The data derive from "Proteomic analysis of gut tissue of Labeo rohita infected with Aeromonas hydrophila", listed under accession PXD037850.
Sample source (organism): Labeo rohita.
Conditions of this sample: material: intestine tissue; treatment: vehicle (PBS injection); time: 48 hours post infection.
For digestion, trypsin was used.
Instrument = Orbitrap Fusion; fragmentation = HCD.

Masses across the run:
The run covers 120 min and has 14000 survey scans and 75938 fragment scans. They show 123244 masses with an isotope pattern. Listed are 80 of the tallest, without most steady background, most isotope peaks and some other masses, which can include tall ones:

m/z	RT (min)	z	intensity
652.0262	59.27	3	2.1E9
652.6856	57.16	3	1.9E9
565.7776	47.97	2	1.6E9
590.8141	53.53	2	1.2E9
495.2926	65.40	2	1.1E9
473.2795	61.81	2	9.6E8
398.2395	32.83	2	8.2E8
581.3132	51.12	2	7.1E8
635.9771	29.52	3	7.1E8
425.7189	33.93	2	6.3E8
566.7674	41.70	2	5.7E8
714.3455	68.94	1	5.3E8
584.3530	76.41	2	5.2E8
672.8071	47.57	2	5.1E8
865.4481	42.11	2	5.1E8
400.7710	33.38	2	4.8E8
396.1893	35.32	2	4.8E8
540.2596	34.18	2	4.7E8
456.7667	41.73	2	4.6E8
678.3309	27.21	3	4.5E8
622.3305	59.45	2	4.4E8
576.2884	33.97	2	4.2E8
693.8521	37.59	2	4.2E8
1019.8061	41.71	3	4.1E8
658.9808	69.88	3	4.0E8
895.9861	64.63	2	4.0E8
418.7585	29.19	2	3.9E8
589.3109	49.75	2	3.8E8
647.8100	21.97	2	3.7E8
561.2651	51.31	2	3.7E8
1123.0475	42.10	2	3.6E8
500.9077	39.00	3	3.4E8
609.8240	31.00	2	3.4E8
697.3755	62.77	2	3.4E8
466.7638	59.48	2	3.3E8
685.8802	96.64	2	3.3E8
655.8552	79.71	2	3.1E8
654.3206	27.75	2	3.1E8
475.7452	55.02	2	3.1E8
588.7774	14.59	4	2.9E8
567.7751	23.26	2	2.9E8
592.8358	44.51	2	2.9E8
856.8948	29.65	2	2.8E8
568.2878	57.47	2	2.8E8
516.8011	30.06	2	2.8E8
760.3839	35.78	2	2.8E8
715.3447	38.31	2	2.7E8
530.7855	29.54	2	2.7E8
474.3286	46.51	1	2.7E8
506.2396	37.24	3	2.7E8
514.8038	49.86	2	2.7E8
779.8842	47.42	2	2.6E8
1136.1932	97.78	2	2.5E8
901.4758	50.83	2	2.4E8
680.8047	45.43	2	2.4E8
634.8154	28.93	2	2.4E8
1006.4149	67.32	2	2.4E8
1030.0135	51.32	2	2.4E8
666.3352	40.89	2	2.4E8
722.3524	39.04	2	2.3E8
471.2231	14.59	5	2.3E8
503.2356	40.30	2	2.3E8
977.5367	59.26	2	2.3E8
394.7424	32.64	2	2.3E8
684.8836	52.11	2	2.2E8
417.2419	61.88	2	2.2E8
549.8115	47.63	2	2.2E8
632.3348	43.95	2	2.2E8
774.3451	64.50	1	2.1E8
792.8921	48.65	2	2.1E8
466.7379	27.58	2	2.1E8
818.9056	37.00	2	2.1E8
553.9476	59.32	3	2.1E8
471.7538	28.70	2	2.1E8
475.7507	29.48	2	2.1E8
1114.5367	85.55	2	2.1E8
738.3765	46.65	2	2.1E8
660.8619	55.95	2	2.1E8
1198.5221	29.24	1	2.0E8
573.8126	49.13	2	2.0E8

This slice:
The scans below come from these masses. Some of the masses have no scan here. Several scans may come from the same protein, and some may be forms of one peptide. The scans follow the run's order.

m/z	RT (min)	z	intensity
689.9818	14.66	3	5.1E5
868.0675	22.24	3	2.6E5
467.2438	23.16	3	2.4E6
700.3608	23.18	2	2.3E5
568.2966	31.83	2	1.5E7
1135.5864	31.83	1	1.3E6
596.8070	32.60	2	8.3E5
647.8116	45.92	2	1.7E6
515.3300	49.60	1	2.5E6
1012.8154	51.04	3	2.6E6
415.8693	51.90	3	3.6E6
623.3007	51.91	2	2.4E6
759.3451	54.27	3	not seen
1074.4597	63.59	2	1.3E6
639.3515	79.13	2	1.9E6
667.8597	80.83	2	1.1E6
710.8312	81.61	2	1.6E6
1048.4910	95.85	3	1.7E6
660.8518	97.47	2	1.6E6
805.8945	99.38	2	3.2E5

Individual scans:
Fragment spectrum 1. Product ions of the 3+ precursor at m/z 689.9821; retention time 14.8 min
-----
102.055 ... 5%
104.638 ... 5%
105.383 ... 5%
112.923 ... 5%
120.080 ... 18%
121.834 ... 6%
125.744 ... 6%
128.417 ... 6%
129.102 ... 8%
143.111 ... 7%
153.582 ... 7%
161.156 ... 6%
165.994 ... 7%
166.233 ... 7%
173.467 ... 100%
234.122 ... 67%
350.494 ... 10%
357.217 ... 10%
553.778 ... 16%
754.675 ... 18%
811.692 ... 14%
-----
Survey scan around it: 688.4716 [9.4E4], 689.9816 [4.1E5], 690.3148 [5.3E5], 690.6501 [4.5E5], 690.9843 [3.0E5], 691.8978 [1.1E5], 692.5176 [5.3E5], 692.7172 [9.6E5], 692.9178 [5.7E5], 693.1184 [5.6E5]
Call: no peptide assigned

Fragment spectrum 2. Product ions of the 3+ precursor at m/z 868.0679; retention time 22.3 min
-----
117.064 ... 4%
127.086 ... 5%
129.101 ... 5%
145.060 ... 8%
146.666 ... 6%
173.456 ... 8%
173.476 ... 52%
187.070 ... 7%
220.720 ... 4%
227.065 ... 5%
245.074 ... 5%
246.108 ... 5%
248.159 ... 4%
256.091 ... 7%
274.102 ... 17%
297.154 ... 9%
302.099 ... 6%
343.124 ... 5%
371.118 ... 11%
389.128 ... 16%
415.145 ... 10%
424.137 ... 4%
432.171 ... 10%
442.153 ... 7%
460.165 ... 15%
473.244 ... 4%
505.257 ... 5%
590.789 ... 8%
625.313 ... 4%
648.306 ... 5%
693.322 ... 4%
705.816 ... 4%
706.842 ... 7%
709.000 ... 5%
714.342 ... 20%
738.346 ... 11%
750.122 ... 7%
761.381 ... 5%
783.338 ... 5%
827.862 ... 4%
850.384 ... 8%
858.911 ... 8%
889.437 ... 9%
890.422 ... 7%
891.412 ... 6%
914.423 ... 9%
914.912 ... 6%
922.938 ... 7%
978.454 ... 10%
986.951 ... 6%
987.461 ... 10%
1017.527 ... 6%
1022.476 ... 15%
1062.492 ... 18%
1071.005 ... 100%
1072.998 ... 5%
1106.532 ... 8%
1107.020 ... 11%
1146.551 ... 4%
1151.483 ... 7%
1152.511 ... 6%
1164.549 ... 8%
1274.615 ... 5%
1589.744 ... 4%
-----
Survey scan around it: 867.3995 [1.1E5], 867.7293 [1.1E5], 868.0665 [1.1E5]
Call: SGEDAPAQQQNAEEQKQQQQETK picked at isotope +2 - almost certain
Fragment matches:
a2: 117.064
y1-18: 129.101
b2: 145.060
internal GE: 187.070
internal ED-18: 227.065
internal ED: 245.074
a3: 246.108
y2: 248.159
b3-18: 256.091
b3: 274.102
internal PAQ: 297.154
internal GED: 302.099
b4-18: 371.118
b4: 389.128
a5: 432.171
b5-18: 442.153
b5: 460.165
y4: 505.257
y11-18^2: 693.322
y6: 761.381
y14-17^2: 850.384
y14^2: 858.911
y7: 889.437
y15-17^2: 914.423
y15^2: 922.938
y16-17^2: 978.454
y16^2: 986.951
y16^2 isotope: 987.461
y8: 1017.527
y17^2: 1022.476
y18-17^2: 1062.492
y18^2: 1071.005
y19^2: 1106.532
y10: 1274.615

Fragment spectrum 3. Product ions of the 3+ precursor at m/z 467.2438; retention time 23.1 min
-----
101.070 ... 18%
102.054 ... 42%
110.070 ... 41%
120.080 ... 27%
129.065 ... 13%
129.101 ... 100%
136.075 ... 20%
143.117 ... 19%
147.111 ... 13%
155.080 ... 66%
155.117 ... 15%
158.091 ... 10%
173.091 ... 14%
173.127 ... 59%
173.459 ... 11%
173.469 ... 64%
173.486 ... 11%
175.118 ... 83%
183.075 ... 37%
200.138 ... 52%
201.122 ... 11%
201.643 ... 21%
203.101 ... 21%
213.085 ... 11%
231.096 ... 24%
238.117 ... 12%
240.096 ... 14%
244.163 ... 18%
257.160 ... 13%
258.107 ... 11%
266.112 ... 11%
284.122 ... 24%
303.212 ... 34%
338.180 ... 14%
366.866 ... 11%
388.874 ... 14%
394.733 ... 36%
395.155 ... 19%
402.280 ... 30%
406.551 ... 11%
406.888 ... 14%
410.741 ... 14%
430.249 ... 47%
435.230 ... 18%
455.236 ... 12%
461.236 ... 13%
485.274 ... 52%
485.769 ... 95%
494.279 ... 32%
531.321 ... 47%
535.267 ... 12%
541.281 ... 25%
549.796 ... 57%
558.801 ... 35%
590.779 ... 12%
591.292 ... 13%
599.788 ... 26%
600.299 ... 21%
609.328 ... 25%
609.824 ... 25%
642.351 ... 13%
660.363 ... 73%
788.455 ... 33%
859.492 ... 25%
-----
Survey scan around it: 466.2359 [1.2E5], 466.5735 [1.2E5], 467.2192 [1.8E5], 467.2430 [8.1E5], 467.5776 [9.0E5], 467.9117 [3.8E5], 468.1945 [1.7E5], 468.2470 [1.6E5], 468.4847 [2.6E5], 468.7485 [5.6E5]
Call: (-17.03)-QATEQAKEEVKR - almost certain
Fragment matches:
Q immonium: 101.070
E immonium: 102.054
a2: 155.080
y1-17: 158.091
internal AT: 173.091
y1: 175.118
b2: 183.075
internal AK: 200.138
y3^2: 201.643
internal TE-28: 203.101
internal TE-18: 213.085
internal TE: 231.096
internal EQ-18: 240.096
y4-18^2: 257.160
internal EQ: 258.107
b3-18: 266.112
b3: 284.122
y2: 303.212
y6^2: 394.733
b4-18: 395.155
y3: 402.280
y10^3: 406.551
y10^3 isotope: 406.888
y7^2: 430.249
prec-18^3: 461.236
y8-18^2: 485.274
y8-17^2: 485.769
y8^2: 494.279
y4: 531.321
y9-18^2: 549.796
y9^2: 558.801
y10^2: 609.328
y5-18: 642.351
y5: 660.363
y6: 788.455
y7: 859.492

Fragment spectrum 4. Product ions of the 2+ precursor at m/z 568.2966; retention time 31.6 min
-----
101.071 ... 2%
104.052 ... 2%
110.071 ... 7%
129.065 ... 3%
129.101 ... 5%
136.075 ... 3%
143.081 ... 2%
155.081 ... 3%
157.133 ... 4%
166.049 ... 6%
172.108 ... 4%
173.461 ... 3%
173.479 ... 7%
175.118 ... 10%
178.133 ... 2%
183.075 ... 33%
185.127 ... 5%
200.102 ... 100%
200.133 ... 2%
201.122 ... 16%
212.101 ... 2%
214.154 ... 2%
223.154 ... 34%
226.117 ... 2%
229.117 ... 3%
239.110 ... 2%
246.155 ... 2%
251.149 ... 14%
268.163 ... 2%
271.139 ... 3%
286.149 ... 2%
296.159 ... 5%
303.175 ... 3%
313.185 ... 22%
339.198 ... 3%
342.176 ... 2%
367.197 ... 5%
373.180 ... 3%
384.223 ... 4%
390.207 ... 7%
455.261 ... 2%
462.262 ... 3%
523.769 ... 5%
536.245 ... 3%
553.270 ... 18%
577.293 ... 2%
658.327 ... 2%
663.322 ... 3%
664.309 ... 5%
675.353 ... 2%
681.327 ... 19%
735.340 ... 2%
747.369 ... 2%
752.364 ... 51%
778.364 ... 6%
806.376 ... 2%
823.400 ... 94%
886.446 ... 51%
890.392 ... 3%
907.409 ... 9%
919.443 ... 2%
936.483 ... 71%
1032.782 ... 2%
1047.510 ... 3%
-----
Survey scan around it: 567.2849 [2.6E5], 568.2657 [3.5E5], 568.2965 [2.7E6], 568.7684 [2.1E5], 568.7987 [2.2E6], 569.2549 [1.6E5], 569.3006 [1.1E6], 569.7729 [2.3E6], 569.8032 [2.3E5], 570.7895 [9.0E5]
Call: AQIAAQYSGAR - almost certain
Fragment matches:
Q immonium: 101.071
internal GA: 129.065
Y immonium: 136.075
internal AA: 143.081
internal IA-28: 157.133
a2: 172.108
y1: 175.118
b2-17: 183.075
internal IA: 185.127
b2: 200.102
y2: 246.155
internal AAQ: 271.139
y3-17: 286.149
b3-17: 296.159
y3: 303.175
b3: 313.185
b4-17: 367.197
y4-17: 373.180
b4: 384.223
y4: 390.207
b5: 455.261
y10-18^2: 523.769
y5-17: 536.245
y5: 553.270
y6-18: 663.322
y6: 681.327
y7-17: 735.340
y7: 752.364
y8-17: 806.376
y8: 823.400
y9: 936.483
y10-17: 1047.510

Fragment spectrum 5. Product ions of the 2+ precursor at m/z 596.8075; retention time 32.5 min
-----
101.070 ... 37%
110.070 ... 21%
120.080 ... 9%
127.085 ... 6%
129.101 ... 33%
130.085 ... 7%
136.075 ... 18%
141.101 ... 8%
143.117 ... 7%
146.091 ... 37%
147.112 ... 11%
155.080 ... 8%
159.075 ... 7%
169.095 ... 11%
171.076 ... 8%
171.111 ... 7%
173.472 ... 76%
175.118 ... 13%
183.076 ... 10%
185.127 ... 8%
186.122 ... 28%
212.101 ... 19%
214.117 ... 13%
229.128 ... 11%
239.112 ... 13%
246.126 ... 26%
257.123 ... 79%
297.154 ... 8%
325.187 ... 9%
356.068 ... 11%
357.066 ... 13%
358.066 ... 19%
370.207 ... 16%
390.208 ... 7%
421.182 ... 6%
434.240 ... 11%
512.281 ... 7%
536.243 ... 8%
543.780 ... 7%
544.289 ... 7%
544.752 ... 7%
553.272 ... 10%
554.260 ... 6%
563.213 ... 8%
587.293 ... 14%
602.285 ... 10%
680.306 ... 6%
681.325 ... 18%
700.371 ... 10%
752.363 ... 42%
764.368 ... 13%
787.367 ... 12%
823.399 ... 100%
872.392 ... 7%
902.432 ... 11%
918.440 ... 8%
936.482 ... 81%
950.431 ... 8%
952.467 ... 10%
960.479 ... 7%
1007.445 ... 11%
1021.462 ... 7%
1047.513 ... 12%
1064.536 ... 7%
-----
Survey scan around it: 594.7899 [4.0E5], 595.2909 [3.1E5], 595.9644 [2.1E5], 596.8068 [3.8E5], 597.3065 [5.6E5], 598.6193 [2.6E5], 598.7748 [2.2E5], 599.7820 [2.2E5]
Against scan 4, this peptide measures about 57.02 Da heavier. Recurring here: that scan's y1, y4, y5, y6, y7, y8 and y9. Moved by the same mass: scan 4's b2 to 257.123, b3 to 370.207, b5 to 512.281.
Call: (+57.02)-AQIAAQYSGAR - highly likely
Fragment matches:
a1: 101.070
Y immonium: 136.075
y1: 175.118
internal IA: 185.127
a2: 229.128
b2-18: 239.112
b2: 257.123
b3: 370.207
y4: 390.208
b5: 512.281
y5-17: 536.243
y5: 553.272
y6: 681.325
y7: 752.363
y8: 823.399
y9: 936.482
y10-17: 1047.513
y10: 1064.536

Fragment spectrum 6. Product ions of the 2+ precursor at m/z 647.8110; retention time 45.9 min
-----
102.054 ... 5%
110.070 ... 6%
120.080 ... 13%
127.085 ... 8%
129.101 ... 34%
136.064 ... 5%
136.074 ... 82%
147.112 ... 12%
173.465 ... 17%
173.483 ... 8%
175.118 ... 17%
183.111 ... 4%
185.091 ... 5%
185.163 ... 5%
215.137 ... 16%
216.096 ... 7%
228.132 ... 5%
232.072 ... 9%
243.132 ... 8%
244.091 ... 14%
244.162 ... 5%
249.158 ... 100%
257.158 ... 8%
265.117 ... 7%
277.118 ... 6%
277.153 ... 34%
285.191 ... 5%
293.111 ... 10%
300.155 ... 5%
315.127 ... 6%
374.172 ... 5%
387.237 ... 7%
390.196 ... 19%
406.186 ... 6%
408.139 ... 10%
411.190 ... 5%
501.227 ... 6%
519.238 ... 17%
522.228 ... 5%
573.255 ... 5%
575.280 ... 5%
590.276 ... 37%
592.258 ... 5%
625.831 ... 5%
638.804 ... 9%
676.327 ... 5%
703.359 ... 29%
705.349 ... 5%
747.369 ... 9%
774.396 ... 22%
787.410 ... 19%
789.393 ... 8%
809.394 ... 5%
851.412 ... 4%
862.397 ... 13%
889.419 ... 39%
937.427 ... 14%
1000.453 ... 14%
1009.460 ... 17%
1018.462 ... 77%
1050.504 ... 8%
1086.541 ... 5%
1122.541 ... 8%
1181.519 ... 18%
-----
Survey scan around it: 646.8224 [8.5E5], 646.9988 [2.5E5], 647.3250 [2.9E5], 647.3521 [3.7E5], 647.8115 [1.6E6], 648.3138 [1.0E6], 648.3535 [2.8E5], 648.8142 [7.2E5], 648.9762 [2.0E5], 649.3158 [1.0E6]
Call: LYEDALAENEK - almost certain
Fragment matches:
E immonium: 102.054
y1-18: 129.101
Y immonium: 136.074
y1: 147.112
internal EN-28: 216.096
internal EN: 244.091
a2: 249.158
internal YE-28: 265.117
b2: 277.153
internal YE: 293.111
internal DAL: 300.155
internal AEN: 315.127
y3: 390.196
internal YED: 408.139
y4-18: 501.227
y4: 519.238
y5-17: 573.255
y5: 590.276
b5: 592.258
prec-18^2: 638.804
y6: 703.359
b6: 705.349
y7: 774.396
y8: 889.419
y9-18: 1000.453
y9: 1018.462
y10: 1181.519

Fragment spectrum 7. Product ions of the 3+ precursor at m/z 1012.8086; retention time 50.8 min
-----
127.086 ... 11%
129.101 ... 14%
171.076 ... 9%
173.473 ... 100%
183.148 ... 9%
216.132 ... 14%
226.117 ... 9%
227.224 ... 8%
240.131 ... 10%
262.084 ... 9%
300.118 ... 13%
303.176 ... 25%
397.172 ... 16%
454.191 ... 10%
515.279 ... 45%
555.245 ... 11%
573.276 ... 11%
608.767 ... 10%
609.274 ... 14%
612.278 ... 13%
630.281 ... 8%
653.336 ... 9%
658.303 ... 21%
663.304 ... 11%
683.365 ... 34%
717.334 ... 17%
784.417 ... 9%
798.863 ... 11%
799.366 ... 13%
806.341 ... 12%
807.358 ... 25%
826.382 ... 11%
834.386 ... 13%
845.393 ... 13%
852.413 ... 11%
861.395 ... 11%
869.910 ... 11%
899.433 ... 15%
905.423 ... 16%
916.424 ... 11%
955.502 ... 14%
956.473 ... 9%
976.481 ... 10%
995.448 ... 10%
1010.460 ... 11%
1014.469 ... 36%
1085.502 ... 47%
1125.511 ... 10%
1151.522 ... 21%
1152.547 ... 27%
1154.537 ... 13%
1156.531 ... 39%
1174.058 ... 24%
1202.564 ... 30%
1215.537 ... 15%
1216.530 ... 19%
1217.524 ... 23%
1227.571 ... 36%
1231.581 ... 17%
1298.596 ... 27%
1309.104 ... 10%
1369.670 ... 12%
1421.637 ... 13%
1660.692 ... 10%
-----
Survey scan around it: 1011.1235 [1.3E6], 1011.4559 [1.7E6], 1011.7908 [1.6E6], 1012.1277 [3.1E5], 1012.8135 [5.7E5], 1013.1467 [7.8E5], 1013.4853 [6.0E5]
Call: TESKPDPPPTSASTEAAAAAAADDTPAPAAEK - highly likely
Fragment matches:
y1-18: 129.101
internal APA: 240.131
b3-18: 300.118
y5: 515.279
b6: 658.303
y7: 683.365
y8: 784.417
b16^2: 798.863
b16^2 isotope: 799.366
b17^2: 834.386
b8: 852.413
b18-17^2: 861.395
b18^2: 869.910
y9: 899.433
b19^2: 905.423
b21^2: 976.481
y10: 1014.469
y11: 1085.502
y12: 1156.531
b26-17^2: 1217.524
y13: 1227.571
y14: 1298.596
y15: 1369.670

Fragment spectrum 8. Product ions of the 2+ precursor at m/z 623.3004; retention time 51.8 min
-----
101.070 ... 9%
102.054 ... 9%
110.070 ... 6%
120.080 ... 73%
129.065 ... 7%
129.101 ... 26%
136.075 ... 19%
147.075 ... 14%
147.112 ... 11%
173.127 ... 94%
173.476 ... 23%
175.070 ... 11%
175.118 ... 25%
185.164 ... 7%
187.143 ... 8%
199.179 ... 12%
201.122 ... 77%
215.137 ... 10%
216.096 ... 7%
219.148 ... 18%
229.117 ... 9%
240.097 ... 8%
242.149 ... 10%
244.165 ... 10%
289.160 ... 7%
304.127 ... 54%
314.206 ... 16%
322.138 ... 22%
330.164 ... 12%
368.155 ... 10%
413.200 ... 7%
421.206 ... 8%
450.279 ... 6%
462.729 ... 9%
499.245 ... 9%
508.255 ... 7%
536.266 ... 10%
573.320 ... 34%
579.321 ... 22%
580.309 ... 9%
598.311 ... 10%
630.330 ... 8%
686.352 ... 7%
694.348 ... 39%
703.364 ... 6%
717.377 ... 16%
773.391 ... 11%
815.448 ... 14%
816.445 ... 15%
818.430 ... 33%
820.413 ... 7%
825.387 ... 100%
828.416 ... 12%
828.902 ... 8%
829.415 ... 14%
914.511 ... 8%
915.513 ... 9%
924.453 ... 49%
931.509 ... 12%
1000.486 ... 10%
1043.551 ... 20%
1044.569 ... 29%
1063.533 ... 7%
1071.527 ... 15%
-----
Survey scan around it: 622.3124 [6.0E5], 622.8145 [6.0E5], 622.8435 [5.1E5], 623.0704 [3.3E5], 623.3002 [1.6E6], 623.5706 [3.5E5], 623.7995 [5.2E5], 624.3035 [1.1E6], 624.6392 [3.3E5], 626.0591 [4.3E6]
Call: SSFVMDEFKR - almost certain
Fragment matches:
E immonium: 102.054
F immonium: 120.080
a2: 147.075
b2: 175.070
y1: 175.118
b3-18: 304.127
b3: 322.138
y6^2: 413.200
b4: 421.206
y3: 450.279
y7^2: 462.729
y8^2: 536.266
y4: 579.321
y5: 694.348
y6: 825.387
y7: 924.453
y8: 1071.527

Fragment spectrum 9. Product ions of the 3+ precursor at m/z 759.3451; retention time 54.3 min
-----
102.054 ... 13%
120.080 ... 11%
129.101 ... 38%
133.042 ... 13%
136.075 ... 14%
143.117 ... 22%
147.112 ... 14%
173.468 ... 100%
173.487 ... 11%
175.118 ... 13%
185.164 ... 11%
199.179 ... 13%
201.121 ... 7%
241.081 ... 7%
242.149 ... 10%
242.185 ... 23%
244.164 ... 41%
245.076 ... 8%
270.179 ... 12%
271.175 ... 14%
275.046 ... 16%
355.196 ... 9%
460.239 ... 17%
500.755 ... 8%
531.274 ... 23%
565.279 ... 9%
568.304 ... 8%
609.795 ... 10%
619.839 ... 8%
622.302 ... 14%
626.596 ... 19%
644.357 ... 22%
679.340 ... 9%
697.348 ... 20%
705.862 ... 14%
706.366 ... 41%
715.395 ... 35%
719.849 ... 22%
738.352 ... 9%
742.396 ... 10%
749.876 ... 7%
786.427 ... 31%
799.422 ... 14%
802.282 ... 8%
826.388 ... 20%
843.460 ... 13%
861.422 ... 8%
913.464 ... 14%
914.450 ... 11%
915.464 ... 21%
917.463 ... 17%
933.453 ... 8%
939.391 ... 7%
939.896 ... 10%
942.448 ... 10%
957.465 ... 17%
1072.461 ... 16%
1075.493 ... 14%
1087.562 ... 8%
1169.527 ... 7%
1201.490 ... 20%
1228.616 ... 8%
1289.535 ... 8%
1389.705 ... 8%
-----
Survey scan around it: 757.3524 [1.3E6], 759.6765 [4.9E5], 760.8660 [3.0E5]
Call: KAAPAEEEMDEC(+57.02)EAALASEPK - highly likely
Fragment matches:
E immonium: 102.054
y1-18: 129.101
C(cam) immonium: 133.042
y1: 147.112
y2: 244.164
b3: 271.175
y3-18: 355.196
y4: 460.239
y5: 531.274
b6: 568.304
y6: 644.357
b7-18: 679.340
b7: 697.348
y7: 715.395
y8: 786.427
b8: 826.388
y9: 915.464
b10: 1072.461
y10: 1075.493
b11: 1201.490

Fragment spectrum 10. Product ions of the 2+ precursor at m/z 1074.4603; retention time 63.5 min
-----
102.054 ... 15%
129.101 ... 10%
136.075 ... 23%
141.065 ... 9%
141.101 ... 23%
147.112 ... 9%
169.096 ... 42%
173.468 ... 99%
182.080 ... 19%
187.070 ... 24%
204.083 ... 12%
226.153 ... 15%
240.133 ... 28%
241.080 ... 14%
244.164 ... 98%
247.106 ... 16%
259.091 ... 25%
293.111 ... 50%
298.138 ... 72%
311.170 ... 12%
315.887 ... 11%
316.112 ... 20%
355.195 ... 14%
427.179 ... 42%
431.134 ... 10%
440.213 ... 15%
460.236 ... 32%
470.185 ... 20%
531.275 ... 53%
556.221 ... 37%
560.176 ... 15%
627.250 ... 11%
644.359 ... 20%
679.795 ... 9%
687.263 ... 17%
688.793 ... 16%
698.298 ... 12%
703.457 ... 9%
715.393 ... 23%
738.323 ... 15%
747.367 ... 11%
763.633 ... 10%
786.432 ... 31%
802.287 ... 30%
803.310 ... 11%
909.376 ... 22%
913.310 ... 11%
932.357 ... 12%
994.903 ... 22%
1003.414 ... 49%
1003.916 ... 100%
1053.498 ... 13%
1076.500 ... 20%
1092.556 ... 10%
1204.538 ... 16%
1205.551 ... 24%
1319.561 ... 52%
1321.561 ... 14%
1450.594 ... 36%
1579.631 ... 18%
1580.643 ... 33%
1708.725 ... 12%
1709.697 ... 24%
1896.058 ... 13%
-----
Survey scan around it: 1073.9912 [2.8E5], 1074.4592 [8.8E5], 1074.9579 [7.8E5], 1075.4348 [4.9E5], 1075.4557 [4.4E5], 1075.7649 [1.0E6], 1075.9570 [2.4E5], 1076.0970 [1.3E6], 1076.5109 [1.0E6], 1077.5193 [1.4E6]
Relative to scan 9, the neutral mass is about 128.11 Da lighter. The peaks in common include that scan's y1, y2, y4, y5, y6, y7 and y8.
Call: AAPAEEEMDEC(+57.02)EAALASEPK - almost certain
Fragment matches:
E immonium: 102.054
y1-18: 129.101
y1: 147.112
y2-18: 226.153
b3: 240.133
y2: 244.164
internal PAE: 298.138
b4: 311.170
y3-18: 355.195
internal PAEE: 427.179
b5: 440.213
y4: 460.236
y5: 531.275
internal PAEEE: 556.221
y6: 644.359
internal PAEEEM: 687.263
b7: 698.298
y7: 715.393
y8: 786.432
y18-17^2: 994.903
y18^2: 1003.414
y18^2 isotope: 1003.916
y11: 1204.538
y12: 1319.561
y13: 1450.594
y14: 1579.631
y14 isotope: 1580.643

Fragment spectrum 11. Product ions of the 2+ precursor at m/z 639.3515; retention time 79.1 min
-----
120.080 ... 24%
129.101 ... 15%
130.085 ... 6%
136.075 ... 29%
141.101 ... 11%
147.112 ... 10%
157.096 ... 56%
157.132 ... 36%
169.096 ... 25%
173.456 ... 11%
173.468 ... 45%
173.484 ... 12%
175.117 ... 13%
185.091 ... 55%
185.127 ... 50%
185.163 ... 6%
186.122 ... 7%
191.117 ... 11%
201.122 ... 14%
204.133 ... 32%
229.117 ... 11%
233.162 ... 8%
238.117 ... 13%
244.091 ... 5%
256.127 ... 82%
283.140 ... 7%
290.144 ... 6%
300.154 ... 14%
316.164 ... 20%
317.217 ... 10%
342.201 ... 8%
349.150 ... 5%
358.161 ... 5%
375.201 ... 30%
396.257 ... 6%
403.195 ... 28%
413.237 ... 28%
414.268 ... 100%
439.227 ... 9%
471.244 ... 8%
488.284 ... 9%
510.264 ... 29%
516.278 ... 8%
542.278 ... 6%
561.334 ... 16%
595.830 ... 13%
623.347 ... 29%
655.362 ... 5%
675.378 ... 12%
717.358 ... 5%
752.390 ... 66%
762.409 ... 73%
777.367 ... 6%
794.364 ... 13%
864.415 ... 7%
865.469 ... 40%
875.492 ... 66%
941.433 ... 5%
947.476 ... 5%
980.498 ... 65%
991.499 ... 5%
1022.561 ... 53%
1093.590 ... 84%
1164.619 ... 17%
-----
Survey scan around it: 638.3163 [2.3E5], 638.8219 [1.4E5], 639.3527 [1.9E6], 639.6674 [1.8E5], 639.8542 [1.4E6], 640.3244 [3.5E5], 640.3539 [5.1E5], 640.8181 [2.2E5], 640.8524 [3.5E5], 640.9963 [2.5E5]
Call: SPAFLSNFPLGK - almost certain
Fragment matches:
F immonium: 120.080
y1-18: 129.101
y1-17: 130.085
internal PA-28: 141.101
y1: 147.112
a2: 157.096
internal PA: 169.096
b2: 185.091
y2-18: 186.122
internal LS: 201.122
y2: 204.133
b3-18: 238.117
b3: 256.127
internal PAF: 316.164
y3: 317.217
internal SNF: 349.150
a4: 375.201
y4-18: 396.257
b4: 403.195
y4: 414.268
a5: 488.284
b5: 516.278
y5: 561.334
y11^2: 595.830
y6: 675.378
b7: 717.358
y7: 762.409
b8: 864.415
y8: 875.492
y9: 1022.561
y10: 1093.590
Looks chimeric with: LALDLEIATYR [z=2] - y1 175.117, b2 185.127, b4 413.237, y3 439.227, y4 510.264, y5 623.347, b6 655.362, y6 752.390, y7 865.469, y8 980.498, y10 1164.619

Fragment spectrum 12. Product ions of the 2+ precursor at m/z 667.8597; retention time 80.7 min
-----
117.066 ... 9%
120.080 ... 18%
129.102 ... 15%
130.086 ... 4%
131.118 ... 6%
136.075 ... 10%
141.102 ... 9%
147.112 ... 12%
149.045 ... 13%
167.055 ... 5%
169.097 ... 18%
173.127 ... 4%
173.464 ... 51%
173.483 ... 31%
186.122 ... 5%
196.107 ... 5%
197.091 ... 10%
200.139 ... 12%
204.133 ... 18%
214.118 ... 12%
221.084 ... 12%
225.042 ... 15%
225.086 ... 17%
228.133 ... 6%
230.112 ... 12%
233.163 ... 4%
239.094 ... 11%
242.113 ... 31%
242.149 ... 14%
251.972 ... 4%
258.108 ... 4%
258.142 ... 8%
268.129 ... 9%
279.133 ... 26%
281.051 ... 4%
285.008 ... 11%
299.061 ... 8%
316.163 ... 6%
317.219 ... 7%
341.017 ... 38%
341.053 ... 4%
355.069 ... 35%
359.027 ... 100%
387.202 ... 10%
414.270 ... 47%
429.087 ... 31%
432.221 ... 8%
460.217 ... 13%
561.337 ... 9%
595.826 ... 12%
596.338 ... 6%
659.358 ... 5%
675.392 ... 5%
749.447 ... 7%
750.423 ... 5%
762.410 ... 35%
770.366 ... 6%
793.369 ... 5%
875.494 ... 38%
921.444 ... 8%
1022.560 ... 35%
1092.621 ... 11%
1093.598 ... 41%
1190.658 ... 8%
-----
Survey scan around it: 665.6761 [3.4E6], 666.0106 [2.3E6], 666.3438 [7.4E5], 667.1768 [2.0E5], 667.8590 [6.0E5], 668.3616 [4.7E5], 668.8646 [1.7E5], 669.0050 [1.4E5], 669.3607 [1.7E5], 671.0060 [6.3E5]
Against scan 11, this peptide measures about 57.02 Da heavier. Shared peaks include scan 11's y3, y4, y5, y7, y8, y9, y10 and y11^2. Shifted by that mass: that scan's b2 to 242.113, b4 to 460.217, b8 to 921.444.
Call: (+57.02)-SPAFLSNFPLGK - more likely than not
Fragment matches:
a1: 117.066
F immonium: 120.080
y1-18: 129.102
y1-17: 130.086
y1: 147.112
y2-18: 186.122
y2: 204.133
a2: 214.118
b2: 242.113
internal PAF: 316.163
y3: 317.219
y4: 414.270
a4: 432.221
b4: 460.217
y5: 561.337
y11^2: 595.826
y7: 762.410
y8: 875.494
b8: 921.444
y9: 1022.560
y10: 1093.598
y11: 1190.658

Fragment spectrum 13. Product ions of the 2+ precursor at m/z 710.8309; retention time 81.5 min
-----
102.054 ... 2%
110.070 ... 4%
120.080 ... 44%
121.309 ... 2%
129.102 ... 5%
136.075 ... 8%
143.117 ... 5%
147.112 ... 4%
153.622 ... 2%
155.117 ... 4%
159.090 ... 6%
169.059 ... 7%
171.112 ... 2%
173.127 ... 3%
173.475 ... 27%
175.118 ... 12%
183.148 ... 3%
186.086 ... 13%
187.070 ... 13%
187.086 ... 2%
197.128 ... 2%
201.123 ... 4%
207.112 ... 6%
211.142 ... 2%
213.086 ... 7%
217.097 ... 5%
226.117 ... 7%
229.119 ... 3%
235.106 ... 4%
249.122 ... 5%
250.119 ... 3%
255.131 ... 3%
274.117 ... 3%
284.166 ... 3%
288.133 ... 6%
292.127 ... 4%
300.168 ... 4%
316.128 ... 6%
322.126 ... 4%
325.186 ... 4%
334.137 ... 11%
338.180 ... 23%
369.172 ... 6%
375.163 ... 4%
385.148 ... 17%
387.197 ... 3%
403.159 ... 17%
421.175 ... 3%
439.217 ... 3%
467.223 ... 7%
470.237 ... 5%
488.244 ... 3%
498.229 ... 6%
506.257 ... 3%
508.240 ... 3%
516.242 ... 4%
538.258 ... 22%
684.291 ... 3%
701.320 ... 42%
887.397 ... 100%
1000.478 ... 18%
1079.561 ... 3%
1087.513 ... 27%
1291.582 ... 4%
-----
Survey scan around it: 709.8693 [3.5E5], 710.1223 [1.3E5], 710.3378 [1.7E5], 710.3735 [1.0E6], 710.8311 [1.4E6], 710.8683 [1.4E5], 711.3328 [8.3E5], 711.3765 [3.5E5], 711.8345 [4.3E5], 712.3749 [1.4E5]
Call: EGFSIWYAEYR - almost certain
Fragment matches:
a1: 102.054
F immonium: 120.080
Y immonium: 136.075
W immonium: 159.090
b2-18: 169.059
internal SI-28: 173.127
y1: 175.118
b2: 187.070
internal SI: 201.123
internal FS-28: 207.112
internal FS-18: 217.097
internal FS: 235.106
internal GFS-18: 274.117
internal GFS: 292.127
internal IW: 300.168
b3-18: 316.128
b3: 334.137
y2: 338.180
b4-18: 403.159
y3: 467.223
b5-18: 516.242
y4: 538.258
y5-17: 684.291
y5: 701.320
y6: 887.397
y7: 1000.478
y8: 1087.513

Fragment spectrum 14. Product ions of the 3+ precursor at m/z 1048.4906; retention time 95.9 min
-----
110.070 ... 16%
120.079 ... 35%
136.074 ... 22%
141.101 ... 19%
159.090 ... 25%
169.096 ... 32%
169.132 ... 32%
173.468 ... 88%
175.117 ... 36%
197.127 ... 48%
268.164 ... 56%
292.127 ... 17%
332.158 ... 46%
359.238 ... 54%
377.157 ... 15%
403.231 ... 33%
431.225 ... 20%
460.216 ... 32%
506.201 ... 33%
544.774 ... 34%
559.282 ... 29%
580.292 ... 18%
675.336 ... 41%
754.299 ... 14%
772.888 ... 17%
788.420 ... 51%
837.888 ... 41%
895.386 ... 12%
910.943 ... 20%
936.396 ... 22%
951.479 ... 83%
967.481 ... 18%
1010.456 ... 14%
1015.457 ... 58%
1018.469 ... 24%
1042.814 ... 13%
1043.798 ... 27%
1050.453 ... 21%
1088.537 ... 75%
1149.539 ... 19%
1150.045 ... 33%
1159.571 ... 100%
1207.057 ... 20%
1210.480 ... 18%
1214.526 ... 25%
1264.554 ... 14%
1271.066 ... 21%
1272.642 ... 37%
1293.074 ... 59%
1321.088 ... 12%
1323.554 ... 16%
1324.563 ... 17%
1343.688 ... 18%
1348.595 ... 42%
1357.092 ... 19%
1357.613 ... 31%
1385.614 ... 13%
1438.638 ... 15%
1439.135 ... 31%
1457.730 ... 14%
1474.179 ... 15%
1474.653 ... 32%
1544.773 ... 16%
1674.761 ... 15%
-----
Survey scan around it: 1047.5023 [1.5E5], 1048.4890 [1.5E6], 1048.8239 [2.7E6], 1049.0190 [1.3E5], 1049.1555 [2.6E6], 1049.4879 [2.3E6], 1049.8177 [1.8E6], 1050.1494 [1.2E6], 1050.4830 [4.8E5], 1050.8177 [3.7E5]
Call: VPAYQGDDGFC(+57.02)LFESNAIAHYLSNDALR - almost certain
Fragment matches:
H immonium: 110.070
F immonium: 120.079
Y immonium: 136.074
internal PA-28: 141.101
internal PA: 169.096
a2: 169.132
y1: 175.117
b2: 197.127
b3: 268.164
internal YQ: 292.127
internal PAY: 332.158
y3: 359.238
a4: 403.231
b4: 431.225
internal PAYQ: 460.216
y9^2: 544.774
b5: 559.282
y10^2: 580.292
y6: 675.336
y14^2: 772.888
y7: 788.420
y16^2: 910.943
y8: 951.479
y17^2: 967.481
y27^3: 1015.457
prec-17^3: 1042.814
b10: 1050.453
y9: 1088.537
y20^2: 1149.539
y20^2 isotope: 1150.045
y10: 1159.571
y21^2: 1207.057
b11: 1210.480
y23^2: 1293.074
b12: 1323.554
b12 isotope: 1324.563
y12: 1343.688
y24-17^2: 1348.595
y25^2: 1438.638
y25^2 isotope: 1439.135
y13: 1457.730
y14: 1544.773

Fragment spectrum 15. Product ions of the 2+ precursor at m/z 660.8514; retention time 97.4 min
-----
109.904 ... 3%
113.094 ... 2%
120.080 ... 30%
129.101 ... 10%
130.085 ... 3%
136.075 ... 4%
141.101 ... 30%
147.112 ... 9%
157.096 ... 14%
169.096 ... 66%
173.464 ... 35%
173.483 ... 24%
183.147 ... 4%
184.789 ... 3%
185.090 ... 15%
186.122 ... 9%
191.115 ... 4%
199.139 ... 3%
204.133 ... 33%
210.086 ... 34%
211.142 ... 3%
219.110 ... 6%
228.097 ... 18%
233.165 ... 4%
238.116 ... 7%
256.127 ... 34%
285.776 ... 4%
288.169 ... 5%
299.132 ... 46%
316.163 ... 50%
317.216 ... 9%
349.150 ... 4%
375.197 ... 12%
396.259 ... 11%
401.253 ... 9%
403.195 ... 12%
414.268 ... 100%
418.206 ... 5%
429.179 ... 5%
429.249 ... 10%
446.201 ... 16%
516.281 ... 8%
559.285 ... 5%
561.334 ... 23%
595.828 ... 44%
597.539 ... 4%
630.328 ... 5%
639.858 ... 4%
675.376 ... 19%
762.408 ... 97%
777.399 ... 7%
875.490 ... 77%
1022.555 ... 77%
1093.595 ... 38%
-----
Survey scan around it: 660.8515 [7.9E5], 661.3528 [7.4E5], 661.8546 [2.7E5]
Against scan 11, this peptide measures about 43.00 Da heavier. Recurring here: scan 11's y4, y5, y6, y7, y8, y9, y10 and y11^2. Shifted by that mass: that scan's b2 to 228.097, b3 to 299.132, b4 to 446.201, b5 to 559.285.
Call: (+43.01)-SPAFLSNFPLGK - highly likely
Fragment matches:
F immonium: 120.080
y1-18: 129.101
y1-17: 130.085
internal PA-28: 141.101
y1: 147.112
internal PA: 169.096
internal PL-28: 183.147
y2-18: 186.122
internal AF-28: 191.115
y2: 204.133
b2-18: 210.086
internal PL: 211.142
internal AF: 219.110
b2: 228.097
b3: 299.132
internal PAF: 316.163
y3: 317.216
internal SNF: 349.150
y4-18: 396.259
y4: 414.268
a4: 418.206
y8-18^2: 429.249
b4: 446.201
internal PAFLS: 516.281
b5: 559.285
y5: 561.334
y11^2: 595.828
y6: 675.376
y7: 762.408
y8: 875.490
y9: 1022.555
y10: 1093.595

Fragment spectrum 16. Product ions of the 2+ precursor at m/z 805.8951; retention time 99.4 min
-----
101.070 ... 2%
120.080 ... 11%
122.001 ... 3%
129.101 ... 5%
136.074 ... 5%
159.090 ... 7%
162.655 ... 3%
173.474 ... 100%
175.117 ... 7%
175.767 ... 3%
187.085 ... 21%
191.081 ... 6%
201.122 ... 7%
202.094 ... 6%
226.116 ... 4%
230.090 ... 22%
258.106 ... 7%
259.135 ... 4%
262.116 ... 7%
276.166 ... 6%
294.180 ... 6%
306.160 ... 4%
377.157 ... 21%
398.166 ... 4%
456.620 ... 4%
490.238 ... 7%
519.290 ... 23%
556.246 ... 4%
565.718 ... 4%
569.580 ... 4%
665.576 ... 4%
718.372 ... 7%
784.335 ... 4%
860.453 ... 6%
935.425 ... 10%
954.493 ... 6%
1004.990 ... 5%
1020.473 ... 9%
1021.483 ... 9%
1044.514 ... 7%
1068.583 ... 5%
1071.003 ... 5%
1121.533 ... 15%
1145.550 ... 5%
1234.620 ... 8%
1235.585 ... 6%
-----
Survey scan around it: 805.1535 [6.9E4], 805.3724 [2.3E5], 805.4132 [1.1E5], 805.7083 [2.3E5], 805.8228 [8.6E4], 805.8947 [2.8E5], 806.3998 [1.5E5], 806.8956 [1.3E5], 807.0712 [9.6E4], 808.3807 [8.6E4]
Call: (+43.01)-WFLTC(+57.02)VNQPQFK - highly likely
Fragment matches:
Q immonium: 101.070
F immonium: 120.080
y1-18: 129.101
W immonium: 159.090
a1: 202.094
b1: 230.090
y2-18: 276.166
y2: 294.180
b2: 377.157
b3: 490.238
y4: 519.290
y7: 860.453
y8: 1020.473
y8 isotope: 1021.483
y9: 1121.533
y10: 1234.620

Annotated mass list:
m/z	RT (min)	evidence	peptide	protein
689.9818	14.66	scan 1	no label	-
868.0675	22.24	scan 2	SGEDAPAQQQNAEEQKQQQQETK picked at isotope +2	Enoyl reductase (ER) domain-containing protein (A0ABQ8MUC1)
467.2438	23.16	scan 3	(-17.03)-QATEQAKEEVKR	DNA-directed RNA polymerase II subunit RPB7 (A0A498NTK4)
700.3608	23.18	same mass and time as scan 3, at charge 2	(-17.03)-QATEQAKEEVKR	DNA-directed RNA polymerase II subunit RPB7 (A0A498NTK4)
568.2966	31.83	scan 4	AQIAAQYSGAR	DNA-directed RNA polymerase II subunit RPB7 (A0A498NTK4)
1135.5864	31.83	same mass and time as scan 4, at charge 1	AQIAAQYSGAR	DNA-directed RNA polymerase II subunit RPB7 (A0A498NTK4)
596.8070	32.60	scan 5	(+57.02)-AQIAAQYSGAR	DNA-directed RNA polymerase II subunit RPB7 (A0A498NTK4)
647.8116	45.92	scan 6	LYEDALAENEK	Phosphatase 1 regulatory subunit 12B-like isoform X3 (A0A498NGL8)
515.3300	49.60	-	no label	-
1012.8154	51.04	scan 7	TESKPDPPPTSASTEAAAAAAADDTPAPAAEK	Enoyl reductase (ER) domain-containing protein (A0ABQ8MUC1)
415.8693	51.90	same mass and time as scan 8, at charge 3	SSFVMDEFKR	DNA-directed RNA polymerase II subunit RPB7 (A0A498NTK4)
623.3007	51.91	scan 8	SSFVMDEFKR	DNA-directed RNA polymerase II subunit RPB7 (A0A498NTK4)
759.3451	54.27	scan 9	KAAPAEEEMDEC(+57.02)EAALASEPK	DNA-directed RNA polymerase II subunit RPB7 (A0A498NTK4)
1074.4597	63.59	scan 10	AAPAEEEMDEC(+57.02)EAALASEPK	DNA-directed RNA polymerase II subunit RPB7 (A0A498NTK4)
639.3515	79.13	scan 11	SPAFLSNFPLGK	DNA-directed RNA polymerase II subunit RPB7 (A0A498NTK4)
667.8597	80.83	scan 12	(+57.02)-SPAFLSNFPLGK (uncertain)	DNA-directed RNA polymerase II subunit RPB7 (A0A498NTK4), if the peptide is right
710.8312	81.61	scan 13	EGFSIWYAEYR	DNA-directed RNA polymerase II subunit RPB7 (A0A498NTK4)
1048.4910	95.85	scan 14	VPAYQGDDGFC(+57.02)LFESNAIAHYLSNDALR	DNA-directed RNA polymerase II subunit RPB7 (A0A498NTK4)
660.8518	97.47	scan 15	(+43.01)-SPAFLSNFPLGK	DNA-directed RNA polymerase II subunit RPB7 (A0A498NTK4)
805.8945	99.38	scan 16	(+43.01)-WFLTC(+57.02)VNQPQFK	DNA-directed RNA polymerase II subunit RPB7 (A0A498NTK4)

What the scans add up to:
- Scans 2 and 7: 2 peptides of Enoyl reductase (ER) domain-containing protein (H4Q32_010288, A0ABQ8MUC1). These scans cover residues 2-24 and 32-63 of its 471 residues.
- Scans 3, 4, 5, 8, 9, 10, 11, 13, 14, 15 and 16: 9 peptides of DNA-directed RNA polymerase II subunit RPB7 (ROHU_014470, A0A498NTK4). These scans cover residues 171-181, 199-238, 279-290, 343-354, 418-438, 449-458 and 480-490 of its 600 residues. Scan 12 may belong here too.